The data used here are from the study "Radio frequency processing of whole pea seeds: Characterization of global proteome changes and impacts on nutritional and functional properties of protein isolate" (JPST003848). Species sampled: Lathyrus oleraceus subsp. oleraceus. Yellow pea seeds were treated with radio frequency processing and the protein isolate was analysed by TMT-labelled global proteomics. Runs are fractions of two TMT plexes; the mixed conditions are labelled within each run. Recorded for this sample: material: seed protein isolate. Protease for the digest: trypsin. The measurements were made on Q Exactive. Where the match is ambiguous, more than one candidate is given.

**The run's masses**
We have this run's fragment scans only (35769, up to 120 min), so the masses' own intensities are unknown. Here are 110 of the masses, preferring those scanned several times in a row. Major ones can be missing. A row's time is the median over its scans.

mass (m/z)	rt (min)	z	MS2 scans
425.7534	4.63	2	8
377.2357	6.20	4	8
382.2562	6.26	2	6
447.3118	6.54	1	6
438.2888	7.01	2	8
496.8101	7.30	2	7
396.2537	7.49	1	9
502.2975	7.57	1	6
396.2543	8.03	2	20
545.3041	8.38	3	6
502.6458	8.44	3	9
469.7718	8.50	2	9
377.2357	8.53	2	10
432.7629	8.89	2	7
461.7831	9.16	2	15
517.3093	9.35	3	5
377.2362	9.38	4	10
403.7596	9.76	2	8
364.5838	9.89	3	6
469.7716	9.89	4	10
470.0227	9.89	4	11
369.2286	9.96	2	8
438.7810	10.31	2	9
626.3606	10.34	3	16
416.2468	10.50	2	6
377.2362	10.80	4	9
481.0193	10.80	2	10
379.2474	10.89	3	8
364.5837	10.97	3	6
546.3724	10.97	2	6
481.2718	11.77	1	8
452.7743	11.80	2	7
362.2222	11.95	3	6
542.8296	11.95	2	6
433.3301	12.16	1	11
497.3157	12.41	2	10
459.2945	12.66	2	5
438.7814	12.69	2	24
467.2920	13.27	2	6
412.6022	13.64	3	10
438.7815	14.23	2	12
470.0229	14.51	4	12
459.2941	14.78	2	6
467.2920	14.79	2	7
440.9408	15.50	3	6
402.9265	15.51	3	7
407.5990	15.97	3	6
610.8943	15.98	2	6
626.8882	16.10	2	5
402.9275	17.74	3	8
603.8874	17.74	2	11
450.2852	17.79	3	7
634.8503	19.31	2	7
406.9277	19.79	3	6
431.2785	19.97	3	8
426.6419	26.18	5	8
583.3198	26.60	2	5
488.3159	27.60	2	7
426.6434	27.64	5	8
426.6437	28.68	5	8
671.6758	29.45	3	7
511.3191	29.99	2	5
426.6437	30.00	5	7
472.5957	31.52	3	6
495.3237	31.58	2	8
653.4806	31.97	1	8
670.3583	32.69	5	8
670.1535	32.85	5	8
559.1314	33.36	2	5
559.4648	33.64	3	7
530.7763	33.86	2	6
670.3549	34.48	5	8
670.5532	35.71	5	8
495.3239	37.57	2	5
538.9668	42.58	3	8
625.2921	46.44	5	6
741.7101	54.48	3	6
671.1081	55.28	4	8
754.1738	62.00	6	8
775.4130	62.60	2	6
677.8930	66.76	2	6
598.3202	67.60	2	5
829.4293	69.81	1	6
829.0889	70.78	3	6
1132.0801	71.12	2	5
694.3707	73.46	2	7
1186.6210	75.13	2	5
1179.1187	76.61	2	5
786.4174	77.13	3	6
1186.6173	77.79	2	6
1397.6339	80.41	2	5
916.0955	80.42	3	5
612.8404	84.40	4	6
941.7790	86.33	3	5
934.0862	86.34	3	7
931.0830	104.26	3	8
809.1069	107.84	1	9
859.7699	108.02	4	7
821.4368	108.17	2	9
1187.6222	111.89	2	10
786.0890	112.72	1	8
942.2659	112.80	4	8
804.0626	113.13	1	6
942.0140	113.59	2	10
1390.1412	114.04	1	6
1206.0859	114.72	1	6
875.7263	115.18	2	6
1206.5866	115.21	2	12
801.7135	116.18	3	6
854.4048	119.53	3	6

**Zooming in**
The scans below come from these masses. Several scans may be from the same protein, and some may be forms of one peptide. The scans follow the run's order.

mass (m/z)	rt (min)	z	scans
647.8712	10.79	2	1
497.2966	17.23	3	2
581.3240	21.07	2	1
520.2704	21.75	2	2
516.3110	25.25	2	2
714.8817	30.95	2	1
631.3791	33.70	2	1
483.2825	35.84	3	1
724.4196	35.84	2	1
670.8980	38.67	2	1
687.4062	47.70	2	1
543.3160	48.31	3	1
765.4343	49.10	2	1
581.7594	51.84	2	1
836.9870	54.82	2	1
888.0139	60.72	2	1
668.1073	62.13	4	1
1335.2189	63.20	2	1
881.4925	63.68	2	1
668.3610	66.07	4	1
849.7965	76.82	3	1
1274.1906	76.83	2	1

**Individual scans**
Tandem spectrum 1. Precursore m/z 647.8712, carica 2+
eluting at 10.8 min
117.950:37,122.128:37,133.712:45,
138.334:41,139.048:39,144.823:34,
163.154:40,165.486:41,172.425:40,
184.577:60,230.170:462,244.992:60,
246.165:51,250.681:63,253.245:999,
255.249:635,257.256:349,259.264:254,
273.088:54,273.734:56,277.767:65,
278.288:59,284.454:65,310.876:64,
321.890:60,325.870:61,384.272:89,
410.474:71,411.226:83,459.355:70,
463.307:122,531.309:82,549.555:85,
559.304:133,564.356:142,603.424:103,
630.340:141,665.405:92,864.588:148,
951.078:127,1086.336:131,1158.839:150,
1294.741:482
Interpreted peaks:
ion	m/z
y(2) +SK(+229.16)	463.307
y(3) +T	564.356
y(4) +T	665.405
b(3) +(+229.16)-SNQ	559.304
b(4) +A	630.340
a(3)	531.309
precursor	1294.741
cleaved tag	230.170
Possible sequences:
1) (+229.16)-SNQATTSK(+229.16) [0.90]
Protein: Signal recognition particle subunit SRP72 (KIW84_072006, A0A9D4VM97)

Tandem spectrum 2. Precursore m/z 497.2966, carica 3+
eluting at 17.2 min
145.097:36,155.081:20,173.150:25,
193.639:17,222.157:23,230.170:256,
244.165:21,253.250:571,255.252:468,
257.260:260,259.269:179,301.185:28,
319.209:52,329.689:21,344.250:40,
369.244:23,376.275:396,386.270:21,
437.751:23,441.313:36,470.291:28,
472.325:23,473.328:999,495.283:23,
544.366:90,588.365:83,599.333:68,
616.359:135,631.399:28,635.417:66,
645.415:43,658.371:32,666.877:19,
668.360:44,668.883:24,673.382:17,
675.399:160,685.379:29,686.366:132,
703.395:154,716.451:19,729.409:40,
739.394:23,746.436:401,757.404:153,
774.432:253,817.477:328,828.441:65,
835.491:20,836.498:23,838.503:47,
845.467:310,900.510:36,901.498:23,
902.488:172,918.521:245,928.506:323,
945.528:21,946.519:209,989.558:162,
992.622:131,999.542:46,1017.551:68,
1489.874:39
Interpreted peaks:
ion	m/z
y(1) +K(+229.16)	376.275
y(2) +P	473.328
y(3) +A	544.366
y(4) +T	645.415
y(5) +A	716.451
b(1) +(+229.16)-R	386.270
b(1)^2+	193.639
b(2)^2+ +T	244.165
b(3) +E	616.359
b(4) +S	703.395
b(5) +A	774.432
b(6) +A	845.467
b(7) +T	946.519
b(8) +A	1017.551
b(2)-17	470.291
b(3)-17	599.333
b(4)-18	685.379
b(4)-17	686.366
b(5)-17	757.404
b(6)-17	828.441
b(7)-18	928.506
b(8)-18	999.542
a(3)	588.365
a(4)	675.399
a(5)	746.436
a(6)	817.477
a(7)	918.521
a(8)	989.558
precursor	1489.874
cleaved tag	230.170
Possible sequences:
1) (+229.16)-RTESAATAPK(+229.16) [0.99]
Protein: Histone H2A (KIW84_057823, A0A9D4X243)

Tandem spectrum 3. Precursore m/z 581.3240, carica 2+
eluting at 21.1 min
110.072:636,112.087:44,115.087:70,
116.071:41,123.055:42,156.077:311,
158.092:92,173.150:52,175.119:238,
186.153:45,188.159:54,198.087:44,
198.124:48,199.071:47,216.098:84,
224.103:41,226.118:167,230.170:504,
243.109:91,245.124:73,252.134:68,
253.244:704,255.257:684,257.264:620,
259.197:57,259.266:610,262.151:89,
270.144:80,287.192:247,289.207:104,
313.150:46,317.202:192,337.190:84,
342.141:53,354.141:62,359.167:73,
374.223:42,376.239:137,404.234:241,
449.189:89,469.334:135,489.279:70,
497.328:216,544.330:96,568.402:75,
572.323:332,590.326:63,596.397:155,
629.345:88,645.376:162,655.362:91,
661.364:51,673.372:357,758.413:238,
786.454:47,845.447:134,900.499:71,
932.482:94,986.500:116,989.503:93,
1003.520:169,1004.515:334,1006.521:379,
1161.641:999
Interpreted peaks:
ion	m/z
y(1) +R	175.119
y(2) +S	262.151
y(4) +LN	489.279
y(5) +T	590.326
y(6) +A	661.364
y(7) +P	758.413
y(8) +S	845.447
b(1) +(+229.16)-S	317.202
b(2) +S	404.234
b(4) +PA	572.323
b(5) +T	673.372
b(6) +L	786.454
b(7) +N	900.499
y(1)-17	158.092
y(2)-17	245.124
y(3)-17	359.167
b(5)-18	655.362
a(1)	289.207
a(2)	376.239
a(4)	544.330
a(5)	645.376
precursor	1161.641
int(PAT-18)	252.134
int(PAT)	270.144
immonium R-17	112.087
cleaved tag	230.170
Possible sequences:
1) (+229.16)-SSPATLNSR [0.99]
Protein: Trypsin (P00761, Sus scrofa), a common contaminant

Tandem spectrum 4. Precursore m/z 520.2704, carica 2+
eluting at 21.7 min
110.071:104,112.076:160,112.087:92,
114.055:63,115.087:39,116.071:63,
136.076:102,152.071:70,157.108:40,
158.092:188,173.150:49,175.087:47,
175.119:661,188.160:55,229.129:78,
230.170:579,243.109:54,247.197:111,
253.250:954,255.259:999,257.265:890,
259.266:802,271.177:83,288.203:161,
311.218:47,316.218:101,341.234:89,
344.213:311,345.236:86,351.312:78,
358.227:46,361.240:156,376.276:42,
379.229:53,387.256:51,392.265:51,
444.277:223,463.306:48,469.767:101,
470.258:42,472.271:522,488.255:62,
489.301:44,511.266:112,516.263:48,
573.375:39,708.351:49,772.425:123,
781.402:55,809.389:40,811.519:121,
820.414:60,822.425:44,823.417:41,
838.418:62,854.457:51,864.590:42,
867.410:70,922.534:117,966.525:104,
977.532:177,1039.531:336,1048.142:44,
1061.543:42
Interpreted peaks: no assignments
Possible sequences: not identified

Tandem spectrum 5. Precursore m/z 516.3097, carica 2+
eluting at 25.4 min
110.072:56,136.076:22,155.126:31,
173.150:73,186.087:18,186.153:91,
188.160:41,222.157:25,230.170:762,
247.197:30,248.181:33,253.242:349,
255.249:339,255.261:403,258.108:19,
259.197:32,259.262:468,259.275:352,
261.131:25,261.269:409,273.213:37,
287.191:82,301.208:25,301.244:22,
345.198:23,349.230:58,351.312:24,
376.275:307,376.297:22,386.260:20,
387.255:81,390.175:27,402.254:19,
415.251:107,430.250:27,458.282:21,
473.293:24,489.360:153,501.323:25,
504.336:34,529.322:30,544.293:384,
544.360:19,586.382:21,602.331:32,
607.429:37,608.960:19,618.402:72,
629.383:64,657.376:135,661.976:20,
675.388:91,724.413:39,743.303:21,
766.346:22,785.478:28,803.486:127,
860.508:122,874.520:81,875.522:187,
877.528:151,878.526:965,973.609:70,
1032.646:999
Interpreted peaks: no assignments
Possible sequences: no reliable match

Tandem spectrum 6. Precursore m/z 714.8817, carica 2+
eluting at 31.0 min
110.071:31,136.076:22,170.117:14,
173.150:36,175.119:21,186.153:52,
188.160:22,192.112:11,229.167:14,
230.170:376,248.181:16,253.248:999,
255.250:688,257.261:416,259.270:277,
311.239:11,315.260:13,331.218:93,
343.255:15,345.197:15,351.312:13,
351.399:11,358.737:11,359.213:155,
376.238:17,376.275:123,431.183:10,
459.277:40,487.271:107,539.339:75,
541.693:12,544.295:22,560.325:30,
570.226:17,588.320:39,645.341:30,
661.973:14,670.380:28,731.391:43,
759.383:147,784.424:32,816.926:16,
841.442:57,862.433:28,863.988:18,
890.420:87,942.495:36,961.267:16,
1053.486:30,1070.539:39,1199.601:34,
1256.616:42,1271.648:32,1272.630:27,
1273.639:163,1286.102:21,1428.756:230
Interpreted peaks:
ion	m/z
y(1) +K(+229.16)	376.275
y(2) +Y	539.339
y(3) +M	670.380
y(4) +N	784.424
y(5) +G	841.442
y(6) +T	942.495
b(1) +(+229.16)-E	359.213
b(2) +Q	487.271
b(3) +T	588.320
b(4) +G	645.341
b(5) +N	759.383
b(6) +M	890.420
b(7) +Y	1053.486
a(1)	331.218
a(2)	459.277
a(3)	560.325
a(5)	731.391
a(6)	862.433
precursor	1428.756
immonium Y	136.076
cleaved tag	230.170
Possible sequences:
1) (+229.16)-EQTGNMYK(+229.16) [0.99]
Protein: ERBB-3 BINDING PROTEIN 1 (KIW84_056729, A0A9D4X406)

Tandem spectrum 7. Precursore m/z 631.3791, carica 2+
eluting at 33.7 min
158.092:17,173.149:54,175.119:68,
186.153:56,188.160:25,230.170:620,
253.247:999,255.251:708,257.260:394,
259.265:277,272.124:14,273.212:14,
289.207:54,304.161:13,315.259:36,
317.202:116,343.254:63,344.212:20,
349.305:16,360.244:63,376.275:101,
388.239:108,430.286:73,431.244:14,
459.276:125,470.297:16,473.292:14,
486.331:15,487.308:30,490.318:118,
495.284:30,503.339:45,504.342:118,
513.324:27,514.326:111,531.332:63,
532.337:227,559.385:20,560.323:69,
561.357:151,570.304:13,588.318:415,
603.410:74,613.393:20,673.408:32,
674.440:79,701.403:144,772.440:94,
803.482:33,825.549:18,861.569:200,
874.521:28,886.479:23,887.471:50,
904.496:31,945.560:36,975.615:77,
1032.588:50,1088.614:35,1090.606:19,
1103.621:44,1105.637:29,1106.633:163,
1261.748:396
Interpreted peaks:
ion	m/z
y(1) +K(+229.16)	376.275
y(2) +N	490.318
y(3) +A	561.357
y(4) +I	674.440
y(5) +E	803.482
y(6) +A	874.521
y(7) +A	945.560
b(1) +(+229.16)-S	317.202
b(2) +A	388.239
b(3) +A	459.276
b(4) +E	588.318
b(5) +I	701.403
b(6) +A	772.440
b(7) +N	886.479
y(2)-17	473.292
b(4)-18	570.304
a(1)	289.207
a(2)	360.244
a(4)	560.323
a(5)	673.408
precursor	1261.748
int(AAE)	272.124
cleaved tag	230.170
Possible sequences:
1) (+229.16)-SAAEIANK(+229.16) [0.99]
Protein: ERBB-3 BINDING PROTEIN 1 (KIW84_056729, A0A9D4X406)

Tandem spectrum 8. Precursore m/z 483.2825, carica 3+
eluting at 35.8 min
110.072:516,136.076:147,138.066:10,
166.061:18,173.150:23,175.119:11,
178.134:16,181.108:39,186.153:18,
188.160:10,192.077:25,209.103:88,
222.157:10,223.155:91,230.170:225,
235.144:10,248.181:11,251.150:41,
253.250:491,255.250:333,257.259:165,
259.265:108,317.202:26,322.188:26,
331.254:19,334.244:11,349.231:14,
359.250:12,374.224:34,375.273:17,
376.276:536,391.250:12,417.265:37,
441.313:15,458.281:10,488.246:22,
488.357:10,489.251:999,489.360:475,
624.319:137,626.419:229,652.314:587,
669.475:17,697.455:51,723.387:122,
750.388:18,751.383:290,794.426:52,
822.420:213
Interpreted peaks:
ion	m/z
y(1) +K(+229.16)	376.276
y(2) +I	489.360
y(3) +H	626.419
y(4) +A	697.455
y(4)^2+	349.231
b(1) +(+229.16)-S	317.202
b(2) +G	374.224
b(3) +D	489.251
b(4) +Y	652.314
b(5) +V	751.383
b(6) +A	822.420
y(1)-17	359.250
a(4)	624.319
a(5)	723.387
a(6)	794.426
int(AH-28)	181.108
int(AH)	209.103
int(HI-28)	223.155
int(HI)	251.150
int(AHI)	322.188
immonium H	110.072
immonium Y	136.076
cleaved tag	230.170
Possible sequences:
1) (+229.16)-SGDYVAHIK(+229.16) [0.99]
Protein: ERBB-3 BINDING PROTEIN 1 (KIW84_056729, A0A9D4X406)

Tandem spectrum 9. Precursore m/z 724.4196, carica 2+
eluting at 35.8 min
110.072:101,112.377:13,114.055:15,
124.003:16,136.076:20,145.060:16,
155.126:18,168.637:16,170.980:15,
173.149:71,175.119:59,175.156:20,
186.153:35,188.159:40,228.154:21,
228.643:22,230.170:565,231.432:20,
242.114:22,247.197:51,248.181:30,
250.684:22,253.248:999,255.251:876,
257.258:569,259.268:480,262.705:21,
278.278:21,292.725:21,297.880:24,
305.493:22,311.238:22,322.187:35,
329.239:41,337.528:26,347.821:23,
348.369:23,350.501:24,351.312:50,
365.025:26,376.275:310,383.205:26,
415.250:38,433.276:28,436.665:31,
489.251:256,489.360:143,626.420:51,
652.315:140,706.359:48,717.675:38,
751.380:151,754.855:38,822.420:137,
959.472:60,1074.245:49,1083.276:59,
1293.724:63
Same neutral mass as scan 8, in a different charge state and at about the same time. The peaks in common include scan 8's b(3), b(4), b(5), b(6), y(1), y(2) and y(3).
Interpreted peaks:
ion	m/z
y(1) +K(+229.16)	376.275
y(2) +I	489.360
y(3) +H	626.420
b(3) +(+229.16)-SGD	489.251
b(4) +Y	652.315
b(5) +V	751.380
b(6) +A	822.420
b(7) +H	959.472
int(AHI)	322.187
immonium H	110.072
immonium Y	136.076
cleaved tag	230.170
Possible sequences:
1) (+229.16)-SGDYVAHIK(+229.16) [0.99]
Protein: ERBB-3 BINDING PROTEIN 1 (KIW84_056729, A0A9D4X406)

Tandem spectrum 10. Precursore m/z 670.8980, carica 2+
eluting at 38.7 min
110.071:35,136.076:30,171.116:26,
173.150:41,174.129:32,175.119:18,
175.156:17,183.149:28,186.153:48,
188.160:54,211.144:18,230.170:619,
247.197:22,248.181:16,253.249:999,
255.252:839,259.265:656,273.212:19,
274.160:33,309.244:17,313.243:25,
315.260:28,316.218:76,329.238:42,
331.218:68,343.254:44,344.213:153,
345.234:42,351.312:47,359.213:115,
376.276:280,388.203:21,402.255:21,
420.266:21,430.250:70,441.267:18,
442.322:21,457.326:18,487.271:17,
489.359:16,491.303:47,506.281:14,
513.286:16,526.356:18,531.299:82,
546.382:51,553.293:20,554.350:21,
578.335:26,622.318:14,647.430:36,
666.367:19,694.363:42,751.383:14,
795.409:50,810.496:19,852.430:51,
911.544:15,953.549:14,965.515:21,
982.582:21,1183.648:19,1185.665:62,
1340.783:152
Interpreted peaks:
ion	m/z
y(1) +K(+229.16)	376.276
y(2) +I	489.359
y(3) +G	546.382
y(4) +T	647.430
y(5) +Y	810.496
y(6) +T	911.544
y(7) +A	982.582
b(1) +(+229.16)-E	359.213
b(2) +A	430.250
b(3) +T	531.299
b(4) +Y	694.363
b(5) +T	795.409
b(6) +G	852.430
b(7) +I	965.515
b(3)-18	513.286
a(1)	331.218
a(2)	402.255
a(4)	666.367
precursor	1340.783
immonium Y	136.076
cleaved tag	230.170
Possible sequences:
1) (+229.16)-EATYTGIK(+229.16) [0.99]
Protein: Methionine aminopeptidase 2 (KIW84_065744, A0A9D5A7U2)

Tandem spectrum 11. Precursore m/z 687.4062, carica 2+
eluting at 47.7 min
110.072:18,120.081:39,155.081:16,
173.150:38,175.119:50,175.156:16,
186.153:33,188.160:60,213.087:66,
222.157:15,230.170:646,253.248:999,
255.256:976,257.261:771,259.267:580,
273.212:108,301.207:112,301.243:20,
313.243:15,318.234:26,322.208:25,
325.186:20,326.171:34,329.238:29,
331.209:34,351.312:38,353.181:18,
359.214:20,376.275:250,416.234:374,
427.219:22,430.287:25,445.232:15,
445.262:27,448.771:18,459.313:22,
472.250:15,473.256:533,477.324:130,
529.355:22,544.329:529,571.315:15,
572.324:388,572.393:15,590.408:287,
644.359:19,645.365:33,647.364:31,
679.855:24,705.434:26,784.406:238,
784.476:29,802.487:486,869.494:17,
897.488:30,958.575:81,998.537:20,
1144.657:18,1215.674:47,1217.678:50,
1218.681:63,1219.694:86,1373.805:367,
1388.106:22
Interpreted peaks:
ion	m/z
y(1) +K(+229.16)	376.275
y(2) +T	477.324
y(3) +L	590.408
y(4) +D	705.434
y(5) +P	802.487
y(7) +GV	958.575
b(1) +(+229.16)-A	301.207
b(2) +D	416.234
b(3) +G	473.256
b(4) +V	572.324
b(6) +PD	784.406
b(7) +L	897.488
b(8) +T	998.537
y(2)-18	459.313
y(3)-18	572.393
y(5)-18	784.476
a(1)	273.212
a(3)	445.262
a(4)	544.329
a(7)	869.494
precursor	1373.805
int(PDL)	326.171
int(PDLT)	427.219
cleaved tag	230.170
Possible sequences:
1) (+229.16)-ADGVPDLTK(+229.16) [0.99]
Protein: Fasciclin-like arabinogalactan protein 10 (KIW84_033783, A0A9D4XWT6)

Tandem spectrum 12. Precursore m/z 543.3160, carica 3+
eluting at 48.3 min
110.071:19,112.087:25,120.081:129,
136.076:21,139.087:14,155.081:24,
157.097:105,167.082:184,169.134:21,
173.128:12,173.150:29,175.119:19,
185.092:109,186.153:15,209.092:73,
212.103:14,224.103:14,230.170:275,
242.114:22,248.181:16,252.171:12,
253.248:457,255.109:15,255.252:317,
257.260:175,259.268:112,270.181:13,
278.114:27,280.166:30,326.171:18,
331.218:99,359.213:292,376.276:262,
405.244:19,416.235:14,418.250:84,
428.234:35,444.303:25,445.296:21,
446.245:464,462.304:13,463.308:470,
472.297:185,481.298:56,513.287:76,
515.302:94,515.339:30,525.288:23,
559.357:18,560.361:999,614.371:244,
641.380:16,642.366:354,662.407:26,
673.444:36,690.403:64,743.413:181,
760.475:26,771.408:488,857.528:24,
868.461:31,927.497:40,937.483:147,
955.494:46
Interpreted peaks:
ion	m/z
y(1) +K(+229.16)	376.276
y(2) +S	463.308
y(3) +P	560.361
y(4) +L	673.444
y(5) +S	760.475
y(6) +P	857.528
b(1) +(+229.16)-E	359.213
b(2) +S	446.245
b(4) +PV	642.366
b(5) +E	771.408
b(6) +P	868.461
b(7) +S	955.494
y(2)-18	445.296
b(2)-18	428.234
b(3)-18	525.288
b(7)-18	937.483
a(1)	331.218
a(2)	418.250
a(3)	515.302
a(4)	614.371
a(5)	743.413
a(7)	927.497
int(SP-28)	157.097
int(SP-18)	167.082
int(SP)	185.092
int(PVE)	326.171
cleaved tag	230.170
Possible sequences:
1) (+229.16)-ESPVEPSLPSK(+229.16) [0.99]
Protein: Long chain acyl-CoA synthetase 8 (KIW84_053074, A0A9D4WRR2)

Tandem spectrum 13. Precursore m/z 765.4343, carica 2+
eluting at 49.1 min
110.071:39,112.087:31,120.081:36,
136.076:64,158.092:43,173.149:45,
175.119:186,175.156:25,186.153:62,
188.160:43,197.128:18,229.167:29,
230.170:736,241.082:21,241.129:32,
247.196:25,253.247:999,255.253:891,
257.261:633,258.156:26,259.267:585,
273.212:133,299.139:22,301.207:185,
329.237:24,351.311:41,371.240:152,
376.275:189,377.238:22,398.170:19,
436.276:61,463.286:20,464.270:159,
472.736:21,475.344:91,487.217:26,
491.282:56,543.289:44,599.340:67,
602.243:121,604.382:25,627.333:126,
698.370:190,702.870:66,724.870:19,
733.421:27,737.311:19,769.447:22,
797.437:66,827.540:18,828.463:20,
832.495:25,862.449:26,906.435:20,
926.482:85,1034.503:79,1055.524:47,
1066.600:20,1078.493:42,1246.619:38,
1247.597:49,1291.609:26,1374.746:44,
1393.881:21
Interpreted peaks:
ion	m/z
y(1) +K(+229.16)	376.275
y(2) +V	475.344
y(3) +E	604.382
y(4) +E	733.421
y(5) +V	832.495
y(7) +YA	1066.600
b(1) +(+229.16)-A	301.207
b(2) +Y	464.270
b(3) +Y	627.333
b(4) +A	698.370
b(5) +V	797.437
b(6) +E	926.482
b(7) +E	1055.524
a(1)	273.212
a(2)	436.276
a(3)	599.340
a(5)	769.447
int(YYA)	398.170
immonium Y	136.076
cleaved tag	230.170
Possible sequences:
1) (+229.16)-AYYAVEEVK(+229.16) [0.99]
Protein: 26S proteasome non-ATPase regulatory subunit 7 A (KIW84_021159, A0A9D4YBK0)

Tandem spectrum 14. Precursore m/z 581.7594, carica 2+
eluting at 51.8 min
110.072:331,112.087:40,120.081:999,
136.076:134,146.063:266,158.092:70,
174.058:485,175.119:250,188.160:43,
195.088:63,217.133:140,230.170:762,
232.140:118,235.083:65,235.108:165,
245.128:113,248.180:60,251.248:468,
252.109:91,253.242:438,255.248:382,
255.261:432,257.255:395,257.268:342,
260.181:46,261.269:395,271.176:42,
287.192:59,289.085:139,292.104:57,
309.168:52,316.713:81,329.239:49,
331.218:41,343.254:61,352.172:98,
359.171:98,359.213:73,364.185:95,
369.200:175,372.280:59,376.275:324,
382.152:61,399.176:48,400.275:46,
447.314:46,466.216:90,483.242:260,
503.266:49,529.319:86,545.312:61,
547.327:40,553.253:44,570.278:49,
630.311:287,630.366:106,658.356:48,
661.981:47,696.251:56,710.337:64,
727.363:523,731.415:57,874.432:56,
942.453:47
Interpreted peaks:
ion	m/z
y(1) +R	175.119
y(2) +G	232.140
y(3) +H	369.200
y(4) +N	483.242
y(5) +F	630.311
y(6) +P	727.363
y(6)^2+	364.185
y(7) +F	874.432
b(1) +(+42.01)-M	174.058
b(2) +D	289.085
y(1)-17	158.092
y(3)-17	352.172
y(4)-17	466.216
y(6)-17	710.337
a(1)	146.063
int(PFN)	359.171
int(FNH)	399.176
int(PFNHG)	553.253
immonium H	110.072
immonium R-17	112.087
immonium F	120.081
Possible sequences:
1) (+42.01)-MDFPFNHGR [0.99]
Protein: Uncharacterized protein (KIW84_033019, A0A9D4XZJ5)

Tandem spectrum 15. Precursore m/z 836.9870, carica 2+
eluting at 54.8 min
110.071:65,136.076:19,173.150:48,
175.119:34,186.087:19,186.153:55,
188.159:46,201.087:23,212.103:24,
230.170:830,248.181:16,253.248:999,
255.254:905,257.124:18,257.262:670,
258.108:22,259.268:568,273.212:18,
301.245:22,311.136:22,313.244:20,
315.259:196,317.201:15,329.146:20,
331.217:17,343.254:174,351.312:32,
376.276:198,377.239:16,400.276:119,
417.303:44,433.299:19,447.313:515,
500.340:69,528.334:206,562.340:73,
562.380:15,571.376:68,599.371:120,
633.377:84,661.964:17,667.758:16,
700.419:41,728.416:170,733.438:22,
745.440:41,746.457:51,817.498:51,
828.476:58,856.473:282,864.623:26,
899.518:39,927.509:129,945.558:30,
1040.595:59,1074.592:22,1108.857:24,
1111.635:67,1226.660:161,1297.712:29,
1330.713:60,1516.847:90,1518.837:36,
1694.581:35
Interpreted peaks:
ion	m/z
y(1) +K(+229.16)	376.276
y(2) +A	447.313
y(3) +D	562.340
y(4) +A	633.377
y(5) +L	746.457
y(6) +A	817.498
y(7) +Q	945.558
y(8) +E	1074.592
y(11) +GQA	1330.713
b(1) +(+229.16)-L	343.254
b(2) +G	400.276
b(3) +Q	528.334
b(4) +A	599.371
b(5) +E	728.416
b(6) +Q	856.473
b(7) +A	927.509
b(8) +L	1040.595
b(9) +A	1111.635
b(10) +D	1226.660
a(1)	315.259
a(3)	500.340
a(4)	571.376
a(5)	700.419
a(7)	899.518
precursor-17^2+	828.476
int(GQA)	257.124
int(ADA)	258.108
int(QAE-18)	311.136
int(QAE)	329.146
cleaved tag	230.170
Possible sequences:
1) (+229.16)-LGQAEQALADAK(+229.16) [0.99]
Protein: Serine/threonine-protein kinase BSK1-like TPR repeats domain-containing protein (KIW84_030318, A0A9D5AYR8)

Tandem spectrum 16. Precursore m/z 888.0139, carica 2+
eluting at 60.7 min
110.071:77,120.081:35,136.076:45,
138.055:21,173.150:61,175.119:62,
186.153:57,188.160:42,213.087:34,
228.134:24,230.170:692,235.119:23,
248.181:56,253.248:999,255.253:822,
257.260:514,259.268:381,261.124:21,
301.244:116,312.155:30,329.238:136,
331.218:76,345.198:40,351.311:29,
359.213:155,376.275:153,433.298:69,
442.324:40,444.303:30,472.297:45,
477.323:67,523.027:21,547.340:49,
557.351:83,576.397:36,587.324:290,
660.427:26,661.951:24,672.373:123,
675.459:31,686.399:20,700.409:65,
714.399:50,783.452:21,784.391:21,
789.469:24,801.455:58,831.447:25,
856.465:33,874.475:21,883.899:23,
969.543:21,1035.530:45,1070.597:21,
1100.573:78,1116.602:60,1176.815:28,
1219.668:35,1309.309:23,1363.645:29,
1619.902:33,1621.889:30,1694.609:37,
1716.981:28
Interpreted peaks:
ion	m/z
y(1) +K(+229.16)	376.275
y(2) +T	477.323
y(3) +V	576.397
y(4) +V	675.459
b(1) +(+229.16)-E	359.213
b(2) +L	472.297
b(3) +D	587.324
b(4) +L	700.409
b(5) +T	801.455
b(8) +SPD	1100.573
b(5)-18	783.452
a(1)	331.218
a(2)	444.303
cleaved tag	230.170
Possible sequences:
1) (+229.16)-ELDLTSPDVVTK(+229.16) [0.99]
Protein: ERBB-3 BINDING PROTEIN 1 (KIW84_056729, A0A9D4X406)

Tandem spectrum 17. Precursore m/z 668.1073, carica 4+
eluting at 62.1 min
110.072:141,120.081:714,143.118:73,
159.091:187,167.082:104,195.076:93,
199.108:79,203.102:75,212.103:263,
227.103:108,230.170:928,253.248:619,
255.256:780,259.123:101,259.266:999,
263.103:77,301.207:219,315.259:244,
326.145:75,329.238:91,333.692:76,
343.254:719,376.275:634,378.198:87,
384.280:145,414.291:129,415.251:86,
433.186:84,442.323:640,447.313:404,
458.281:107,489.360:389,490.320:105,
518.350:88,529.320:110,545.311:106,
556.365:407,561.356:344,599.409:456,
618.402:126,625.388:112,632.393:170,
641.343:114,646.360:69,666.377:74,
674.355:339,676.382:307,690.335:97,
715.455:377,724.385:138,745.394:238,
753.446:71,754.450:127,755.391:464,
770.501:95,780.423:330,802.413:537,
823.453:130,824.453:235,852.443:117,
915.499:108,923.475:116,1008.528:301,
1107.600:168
Interpreted peaks:
ion	m/z
y(1) +K(+229.16)	376.275
y(2) +A	447.313
y(3) +A	518.350
y(4) +N	632.393
b(1) +(+229.16)-L	343.254
b(3) +GE	529.320
b(4) +H	666.377
b(4)^2+	333.692
b(5) +N	780.423
b(7) +ID	1008.528
b(8) +V	1107.600
a(1)	315.259
immonium H	110.072
immonium F	120.081
cleaved tag	230.170
Possible sequences:
1) (+229.16)-LGEHNIDVLEGNEQFINAAK(+229.16) [0.90]
Protein: Trypsin (P00761, Sus scrofa), a common contaminant

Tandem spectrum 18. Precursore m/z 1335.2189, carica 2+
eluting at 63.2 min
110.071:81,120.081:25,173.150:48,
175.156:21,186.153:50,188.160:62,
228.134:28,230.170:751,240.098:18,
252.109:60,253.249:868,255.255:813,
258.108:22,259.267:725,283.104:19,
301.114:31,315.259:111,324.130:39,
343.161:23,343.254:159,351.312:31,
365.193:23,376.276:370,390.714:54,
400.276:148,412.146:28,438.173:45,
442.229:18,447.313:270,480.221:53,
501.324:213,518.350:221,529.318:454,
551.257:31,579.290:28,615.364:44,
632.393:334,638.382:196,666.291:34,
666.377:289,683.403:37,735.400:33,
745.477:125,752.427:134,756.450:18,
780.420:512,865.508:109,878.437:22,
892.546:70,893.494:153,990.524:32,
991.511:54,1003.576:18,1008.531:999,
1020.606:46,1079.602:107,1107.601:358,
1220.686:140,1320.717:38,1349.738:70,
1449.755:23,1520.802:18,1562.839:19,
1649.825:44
The same neutral mass as scan 17, in a different charge state. Recurring here: that scan's b(4), b(5), b(7), b(8), y(1), y(2), y(3) and y(4).
Interpreted peaks:
ion	m/z
y(1) +K(+229.16)	376.276
y(2) +A	447.313
y(3) +A	518.350
y(4) +N	632.393
y(5) +I	745.477
y(6) +F	892.546
y(7) +Q	1020.606
y(10) +GNE	1320.717
y(11) +E	1449.755
y(12) +L	1562.839
b(1) +(+229.16)-L	343.254
b(2) +G	400.276
b(3) +E	529.318
b(4) +H	666.377
b(5) +N	780.420
b(7) +ID	1008.531
b(8) +V	1107.601
b(9) +L	1220.686
b(10) +E	1349.738
b(12) +GN	1520.802
b(13) +E	1649.825
y(4)-17	615.364
y(7)-17	1003.576
b(7)-18	990.524
b(7)-17	991.511
a(1)	315.259
a(3)	501.324
a(4)	638.382
a(5)	752.427
a(8)	1079.602
int(NI)	228.134
int(EQ-18)	240.098
int(HN)	252.109
int(EQ)	258.108
int(EGN-18)	283.104
int(EGN)	301.114
int(GEH)	324.130
int(NID)	343.161
int(HNI)	365.193
int(GEHN)	438.173
int(NIDV)	442.229
int(HNID)	480.221
immonium H	110.071
immonium F	120.081
cleaved tag	230.170
Possible sequences:
1) (+229.16)-LGEHNIDVLEGNEQFINAAK(+229.16) [0.99]
Protein: Trypsin (P00761, Sus scrofa), a common contaminant

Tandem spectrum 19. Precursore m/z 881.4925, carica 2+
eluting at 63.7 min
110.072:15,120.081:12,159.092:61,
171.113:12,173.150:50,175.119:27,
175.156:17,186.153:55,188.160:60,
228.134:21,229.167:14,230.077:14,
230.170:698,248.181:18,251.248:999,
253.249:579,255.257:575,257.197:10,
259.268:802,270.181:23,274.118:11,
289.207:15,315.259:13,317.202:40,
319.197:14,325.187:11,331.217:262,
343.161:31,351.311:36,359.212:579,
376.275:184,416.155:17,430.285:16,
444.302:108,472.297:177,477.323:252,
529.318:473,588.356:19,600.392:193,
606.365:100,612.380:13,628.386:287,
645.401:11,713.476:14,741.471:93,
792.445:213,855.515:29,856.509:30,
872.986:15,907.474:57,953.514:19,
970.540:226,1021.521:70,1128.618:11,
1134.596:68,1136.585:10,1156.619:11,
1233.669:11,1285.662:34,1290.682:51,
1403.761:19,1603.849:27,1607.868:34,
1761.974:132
Interpreted peaks:
ion	m/z
y(1) +K(+229.16)	376.275
y(2) +T	477.323
y(3) +E	606.365
y(4) +W	792.445
y(5) +D	907.474
y(6) +N	1021.521
y(7) +L	1134.596
y(8) +V	1233.669
y(9) +G	1290.682
y(10) +I	1403.761
b(1) +(+229.16)-E	359.212
b(2) +I	472.297
b(3) +G	529.318
b(4) +V	628.386
b(5) +L	741.471
b(6) +N	855.515
b(7) +D	970.540
b(8) +W	1156.619
b(9) +E	1285.662
y(3)-18	588.356
b(7)-17	953.514
a(1)	331.217
a(2)	444.302
a(4)	600.392
a(5)	713.476
a(8)	1128.618
precursor-17^2+	872.986
precursor	1761.974
int(IG)	171.113
int(LN)	228.134
int(ND)	230.077
int(IGV)	270.181
int(LND)	343.161
int(NDW)	416.155
immonium W	159.092
cleaved tag	230.170
Possible sequences:
1) (+229.16)-EIGVLNDWETK(+229.16) [0.99]
Protein: Bifunctional protein GlmU (KIW84_051138, A0A9D4WLX3)

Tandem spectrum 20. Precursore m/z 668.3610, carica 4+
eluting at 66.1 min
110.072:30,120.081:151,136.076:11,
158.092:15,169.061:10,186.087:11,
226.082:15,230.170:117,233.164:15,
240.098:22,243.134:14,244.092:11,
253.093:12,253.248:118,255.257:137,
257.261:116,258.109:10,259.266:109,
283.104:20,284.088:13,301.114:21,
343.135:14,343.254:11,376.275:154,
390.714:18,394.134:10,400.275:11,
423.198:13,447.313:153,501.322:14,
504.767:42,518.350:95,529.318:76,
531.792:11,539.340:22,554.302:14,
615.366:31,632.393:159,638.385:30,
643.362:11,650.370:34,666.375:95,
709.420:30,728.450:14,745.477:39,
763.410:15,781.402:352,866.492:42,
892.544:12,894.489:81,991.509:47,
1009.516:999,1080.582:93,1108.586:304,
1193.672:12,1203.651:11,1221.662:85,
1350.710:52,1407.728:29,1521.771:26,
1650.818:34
Compared with scan 18, this peptide measures about 0.99 Da heavier. Recurring here: scan 18's b(3), b(4), y(1), y(2), y(3), y(4), y(5) and y(6). Shifted by that mass: that scan's b(5) to 781.402, b(7) to 1009.516, b(8) to 1108.586, b(9) to 1221.662, b(10) to 1350.710.
Interpreted peaks:
ion	m/z
y(1) +K(+229.16)	376.275
y(2) +A	447.313
y(3) +A	518.350
y(4) +N	632.393
y(5) +I	745.477
y(6) +F	892.544
b(1) +(+229.16)-L	343.254
b(2) +G	400.275
b(3) +E	529.318
b(4) +H	666.375
b(5) +N(+0.98)	781.402
b(6) +I	894.489
b(7) +D	1009.516
b(8) +V	1108.586
b(9) +L	1221.662
b(10) +E	1350.710
b(11) +G	1407.728
b(12) +N	1521.771
b(13) +E	1650.818
y(4)-17	615.366
y(5)-17	728.450
b(7)-18	991.509
b(9)-18	1203.651
a(3)	501.322
a(4)	638.385
a(6)	866.492
a(8)	1080.582
a(9)	1193.672
int(NA-28)	158.092
int(NA)	186.087
int(NE-18)	226.082
int(EQ-18)	240.098
int(LE)	243.134
int(NE)	244.092
int(HN(+0.98))	253.093
int(EQ)	258.109
int(EGN-18)	283.104
int(EGN)	301.114
immonium H	110.072
immonium F	120.081
cleaved tag	230.170
Possible sequences:
1) (+229.16)-LGEHN(+0.98)IDVLEGNEQFINAAK(+229.16) [0.98]
Protein: Trypsin (P00761, Sus scrofa), a common contaminant

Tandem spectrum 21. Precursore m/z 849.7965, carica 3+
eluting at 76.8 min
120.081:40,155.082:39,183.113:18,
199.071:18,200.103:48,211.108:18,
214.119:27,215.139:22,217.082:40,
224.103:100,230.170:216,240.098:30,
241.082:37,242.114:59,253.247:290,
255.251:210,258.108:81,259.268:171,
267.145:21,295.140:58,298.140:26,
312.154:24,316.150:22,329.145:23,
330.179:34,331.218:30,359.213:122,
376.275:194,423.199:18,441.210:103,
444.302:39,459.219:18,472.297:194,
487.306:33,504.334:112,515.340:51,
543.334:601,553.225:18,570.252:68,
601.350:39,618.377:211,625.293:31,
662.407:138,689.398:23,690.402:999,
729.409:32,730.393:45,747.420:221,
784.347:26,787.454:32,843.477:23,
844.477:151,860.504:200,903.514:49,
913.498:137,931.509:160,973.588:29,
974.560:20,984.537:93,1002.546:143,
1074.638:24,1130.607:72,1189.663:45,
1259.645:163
Interpreted peaks:
ion	m/z
y(1) +K(+229.16)	376.275
y(2) +Q	504.334
y(3) +N	618.377
y(4) +E	747.420
y(5) +L	860.504
y(6) +I	973.588
y(7) +T	1074.638
y(8) +D	1189.663
b(1) +(+229.16)-E	359.213
b(2) +L	472.297
b(3) +A	543.334
b(4) +F	690.402
b(5) +P	787.454
b(6) +G	844.477
b(7) +S	931.509
b(8) +A	1002.546
b(9) +Q	1130.607
b(10) +E	1259.645
y(3)-17	601.350
y(4)-18	729.409
y(4)-17	730.393
y(5)-17	843.477
b(7)-18	913.498
b(8)-18	984.537
a(1)	331.218
a(2)	444.302
a(3)	515.340
a(4)	662.407
a(7)	903.514
int(PG)	155.082
int(DT-18)	199.071
int(AQ)	200.103
int(TI)	215.139
int(DT)	217.082
int(PGS-18)	224.103
int(QE-18)	240.098
int(PGS)	242.114
int(QE)	258.108
int(VDT-18)	298.140
int(VDT)	316.150
int(AQE)	329.145
int(PGSAQ)	441.210
int(PGSAQE)	570.252
immonium F	120.081
cleaved tag	230.170
Possible sequences:
1) (+229.16)-ELAFPGSAQEVDTILENQK(+229.16) [0.75]
2) something unlisted [0.25]

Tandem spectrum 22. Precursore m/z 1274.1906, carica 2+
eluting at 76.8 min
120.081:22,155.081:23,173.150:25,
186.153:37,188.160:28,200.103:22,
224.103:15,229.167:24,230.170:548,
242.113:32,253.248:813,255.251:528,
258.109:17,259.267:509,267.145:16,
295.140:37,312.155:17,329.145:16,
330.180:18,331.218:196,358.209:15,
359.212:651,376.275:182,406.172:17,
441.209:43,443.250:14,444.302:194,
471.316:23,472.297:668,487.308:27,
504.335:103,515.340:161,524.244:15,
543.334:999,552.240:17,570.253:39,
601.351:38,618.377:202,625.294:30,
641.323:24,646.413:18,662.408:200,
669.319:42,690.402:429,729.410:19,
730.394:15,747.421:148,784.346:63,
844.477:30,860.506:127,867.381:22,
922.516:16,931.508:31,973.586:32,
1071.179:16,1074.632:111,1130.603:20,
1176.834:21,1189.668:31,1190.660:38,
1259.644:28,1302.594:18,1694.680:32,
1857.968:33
Interpreted peaks:
ion	m/z
y(1) +K(+229.16)	376.275
y(2) +Q	504.335
y(3) +N	618.377
y(4) +E	747.421
y(5) +L	860.506
y(6) +I	973.586
y(7) +T	1074.632
y(8) +D	1189.668
y(15)	1857.968
b(1) +(+229.16)-E	359.212
b(2) +L	472.297
b(3) +A	543.334
b(4) +F	690.402
b(6) +PG	844.477
b(7) +S	931.508
b(9) +AQ	1130.603
b(10) +E	1259.644
y(2)-17	487.308
y(3)-17	601.351
y(4)-18	729.410
y(4)-17	730.394
a(1)	331.218
a(2)	444.302
a(3)	515.340
a(4)	662.408
int(PG)	155.081
int(AQ)	200.103
int(PGS-18)	224.103
int(PGS)	242.113
int(QE)	258.109
int(AQE)	329.145
int(PGSAQ)	441.209
int(DTIL)	443.250
int(PGSAQE)	570.253
immonium F	120.081
cleaved tag	230.170
Possible sequences:
1) (+229.16)-ELAFPGSAQEVDTILENQK(+229.16) [0.75]
2) something unlisted [0.25]

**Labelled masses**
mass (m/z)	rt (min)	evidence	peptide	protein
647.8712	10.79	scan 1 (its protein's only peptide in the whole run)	(+229.16)-SNQATTSK(+229.16)	Signal recognition particle subunit SRP72 (A0A9D4VM97) (rests on one peptide)
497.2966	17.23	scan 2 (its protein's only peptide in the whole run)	(+229.16)-RTESAATAPK(+229.16)	Histone H2A (A0A9D4X243) (rests on one peptide)
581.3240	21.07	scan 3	(+229.16)-SSPATLNSR	Trypsin (P00761) of Sus scrofa, a contaminant
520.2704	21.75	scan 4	unknown	-
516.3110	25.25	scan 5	unknown	-
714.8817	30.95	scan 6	(+229.16)-EQTGNMYK(+229.16)	ERBB-3 BINDING PROTEIN 1 (A0A9D4X406)
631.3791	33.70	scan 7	(+229.16)-SAAEIANK(+229.16)	ERBB-3 BINDING PROTEIN 1 (A0A9D4X406)
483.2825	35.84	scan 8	(+229.16)-SGDYVAHIK(+229.16)	ERBB-3 BINDING PROTEIN 1 (A0A9D4X406)
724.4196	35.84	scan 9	(+229.16)-SGDYVAHIK(+229.16)	ERBB-3 BINDING PROTEIN 1 (A0A9D4X406)
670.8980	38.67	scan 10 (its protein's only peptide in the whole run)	(+229.16)-EATYTGIK(+229.16)	Methionine aminopeptidase 2 (A0A9D5A7U2) (rests on one peptide)
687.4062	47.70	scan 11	(+229.16)-ADGVPDLTK(+229.16)	Fasciclin-like arabinogalactan protein 10 (A0A9D4XWT6)
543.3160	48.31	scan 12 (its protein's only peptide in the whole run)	(+229.16)-ESPVEPSLPSK(+229.16)	Long chain acyl-CoA synthetase 8 (A0A9D4WRR2) (rests on one peptide)
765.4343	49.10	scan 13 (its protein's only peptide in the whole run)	(+229.16)-AYYAVEEVK(+229.16)	26S proteasome non-ATPase regulatory subunit 7 A (A0A9D4YBK0) (rests on one peptide)
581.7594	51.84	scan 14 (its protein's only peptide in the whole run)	(+42.01)-MDFPFNHGR	Uncharacterized protein (A0A9D4XZJ5) (rests on one peptide)
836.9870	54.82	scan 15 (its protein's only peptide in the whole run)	(+229.16)-LGQAEQALADAK(+229.16)	Serine/threonine-protein kinase BSK1-like TPR repeats domain-containing protein (A0A9D5AYR8) (rests on one peptide)
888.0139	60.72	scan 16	(+229.16)-ELDLTSPDVVTK(+229.16)	ERBB-3 BINDING PROTEIN 1 (A0A9D4X406)
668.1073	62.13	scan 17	(+229.16)-LGEHNIDVLEGNEQFINAAK(+229.16)	Trypsin (P00761) of Sus scrofa, a contaminant
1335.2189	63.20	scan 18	(+229.16)-LGEHNIDVLEGNEQFINAAK(+229.16)	Trypsin (P00761) of Sus scrofa, a contaminant
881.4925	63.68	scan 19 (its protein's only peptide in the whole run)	(+229.16)-EIGVLNDWETK(+229.16)	Bifunctional protein GlmU (A0A9D4WLX3) (rests on one peptide)
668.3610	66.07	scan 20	(+229.16)-LGEHN(+0.98)IDVLEGNEQFINAAK(+229.16)	Trypsin (P00761) of Sus scrofa, a contaminant
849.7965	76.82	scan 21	(+229.16)-ELAFPGSAQEVDTILENQK(+229.16) (uncertain)	-
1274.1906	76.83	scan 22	(+229.16)-ELAFPGSAQEVDTILENQK(+229.16) (uncertain)	-

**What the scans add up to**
- Scans 3, 17, 18 and 20: 2 peptides of Trypsin (P00761, Sus scrofa), a common contaminant. These scans cover residues 58-77 and 99-107 of its 231 residues.
- Scans 6, 7, 8, 9 and 16: 4 peptides of ERBB-3 BINDING PROTEIN 1 (KIW84_056729, A0A9D4X406). These scans cover residues 10-21, 24-31, 59-66 and 308-316 of its 396 residues.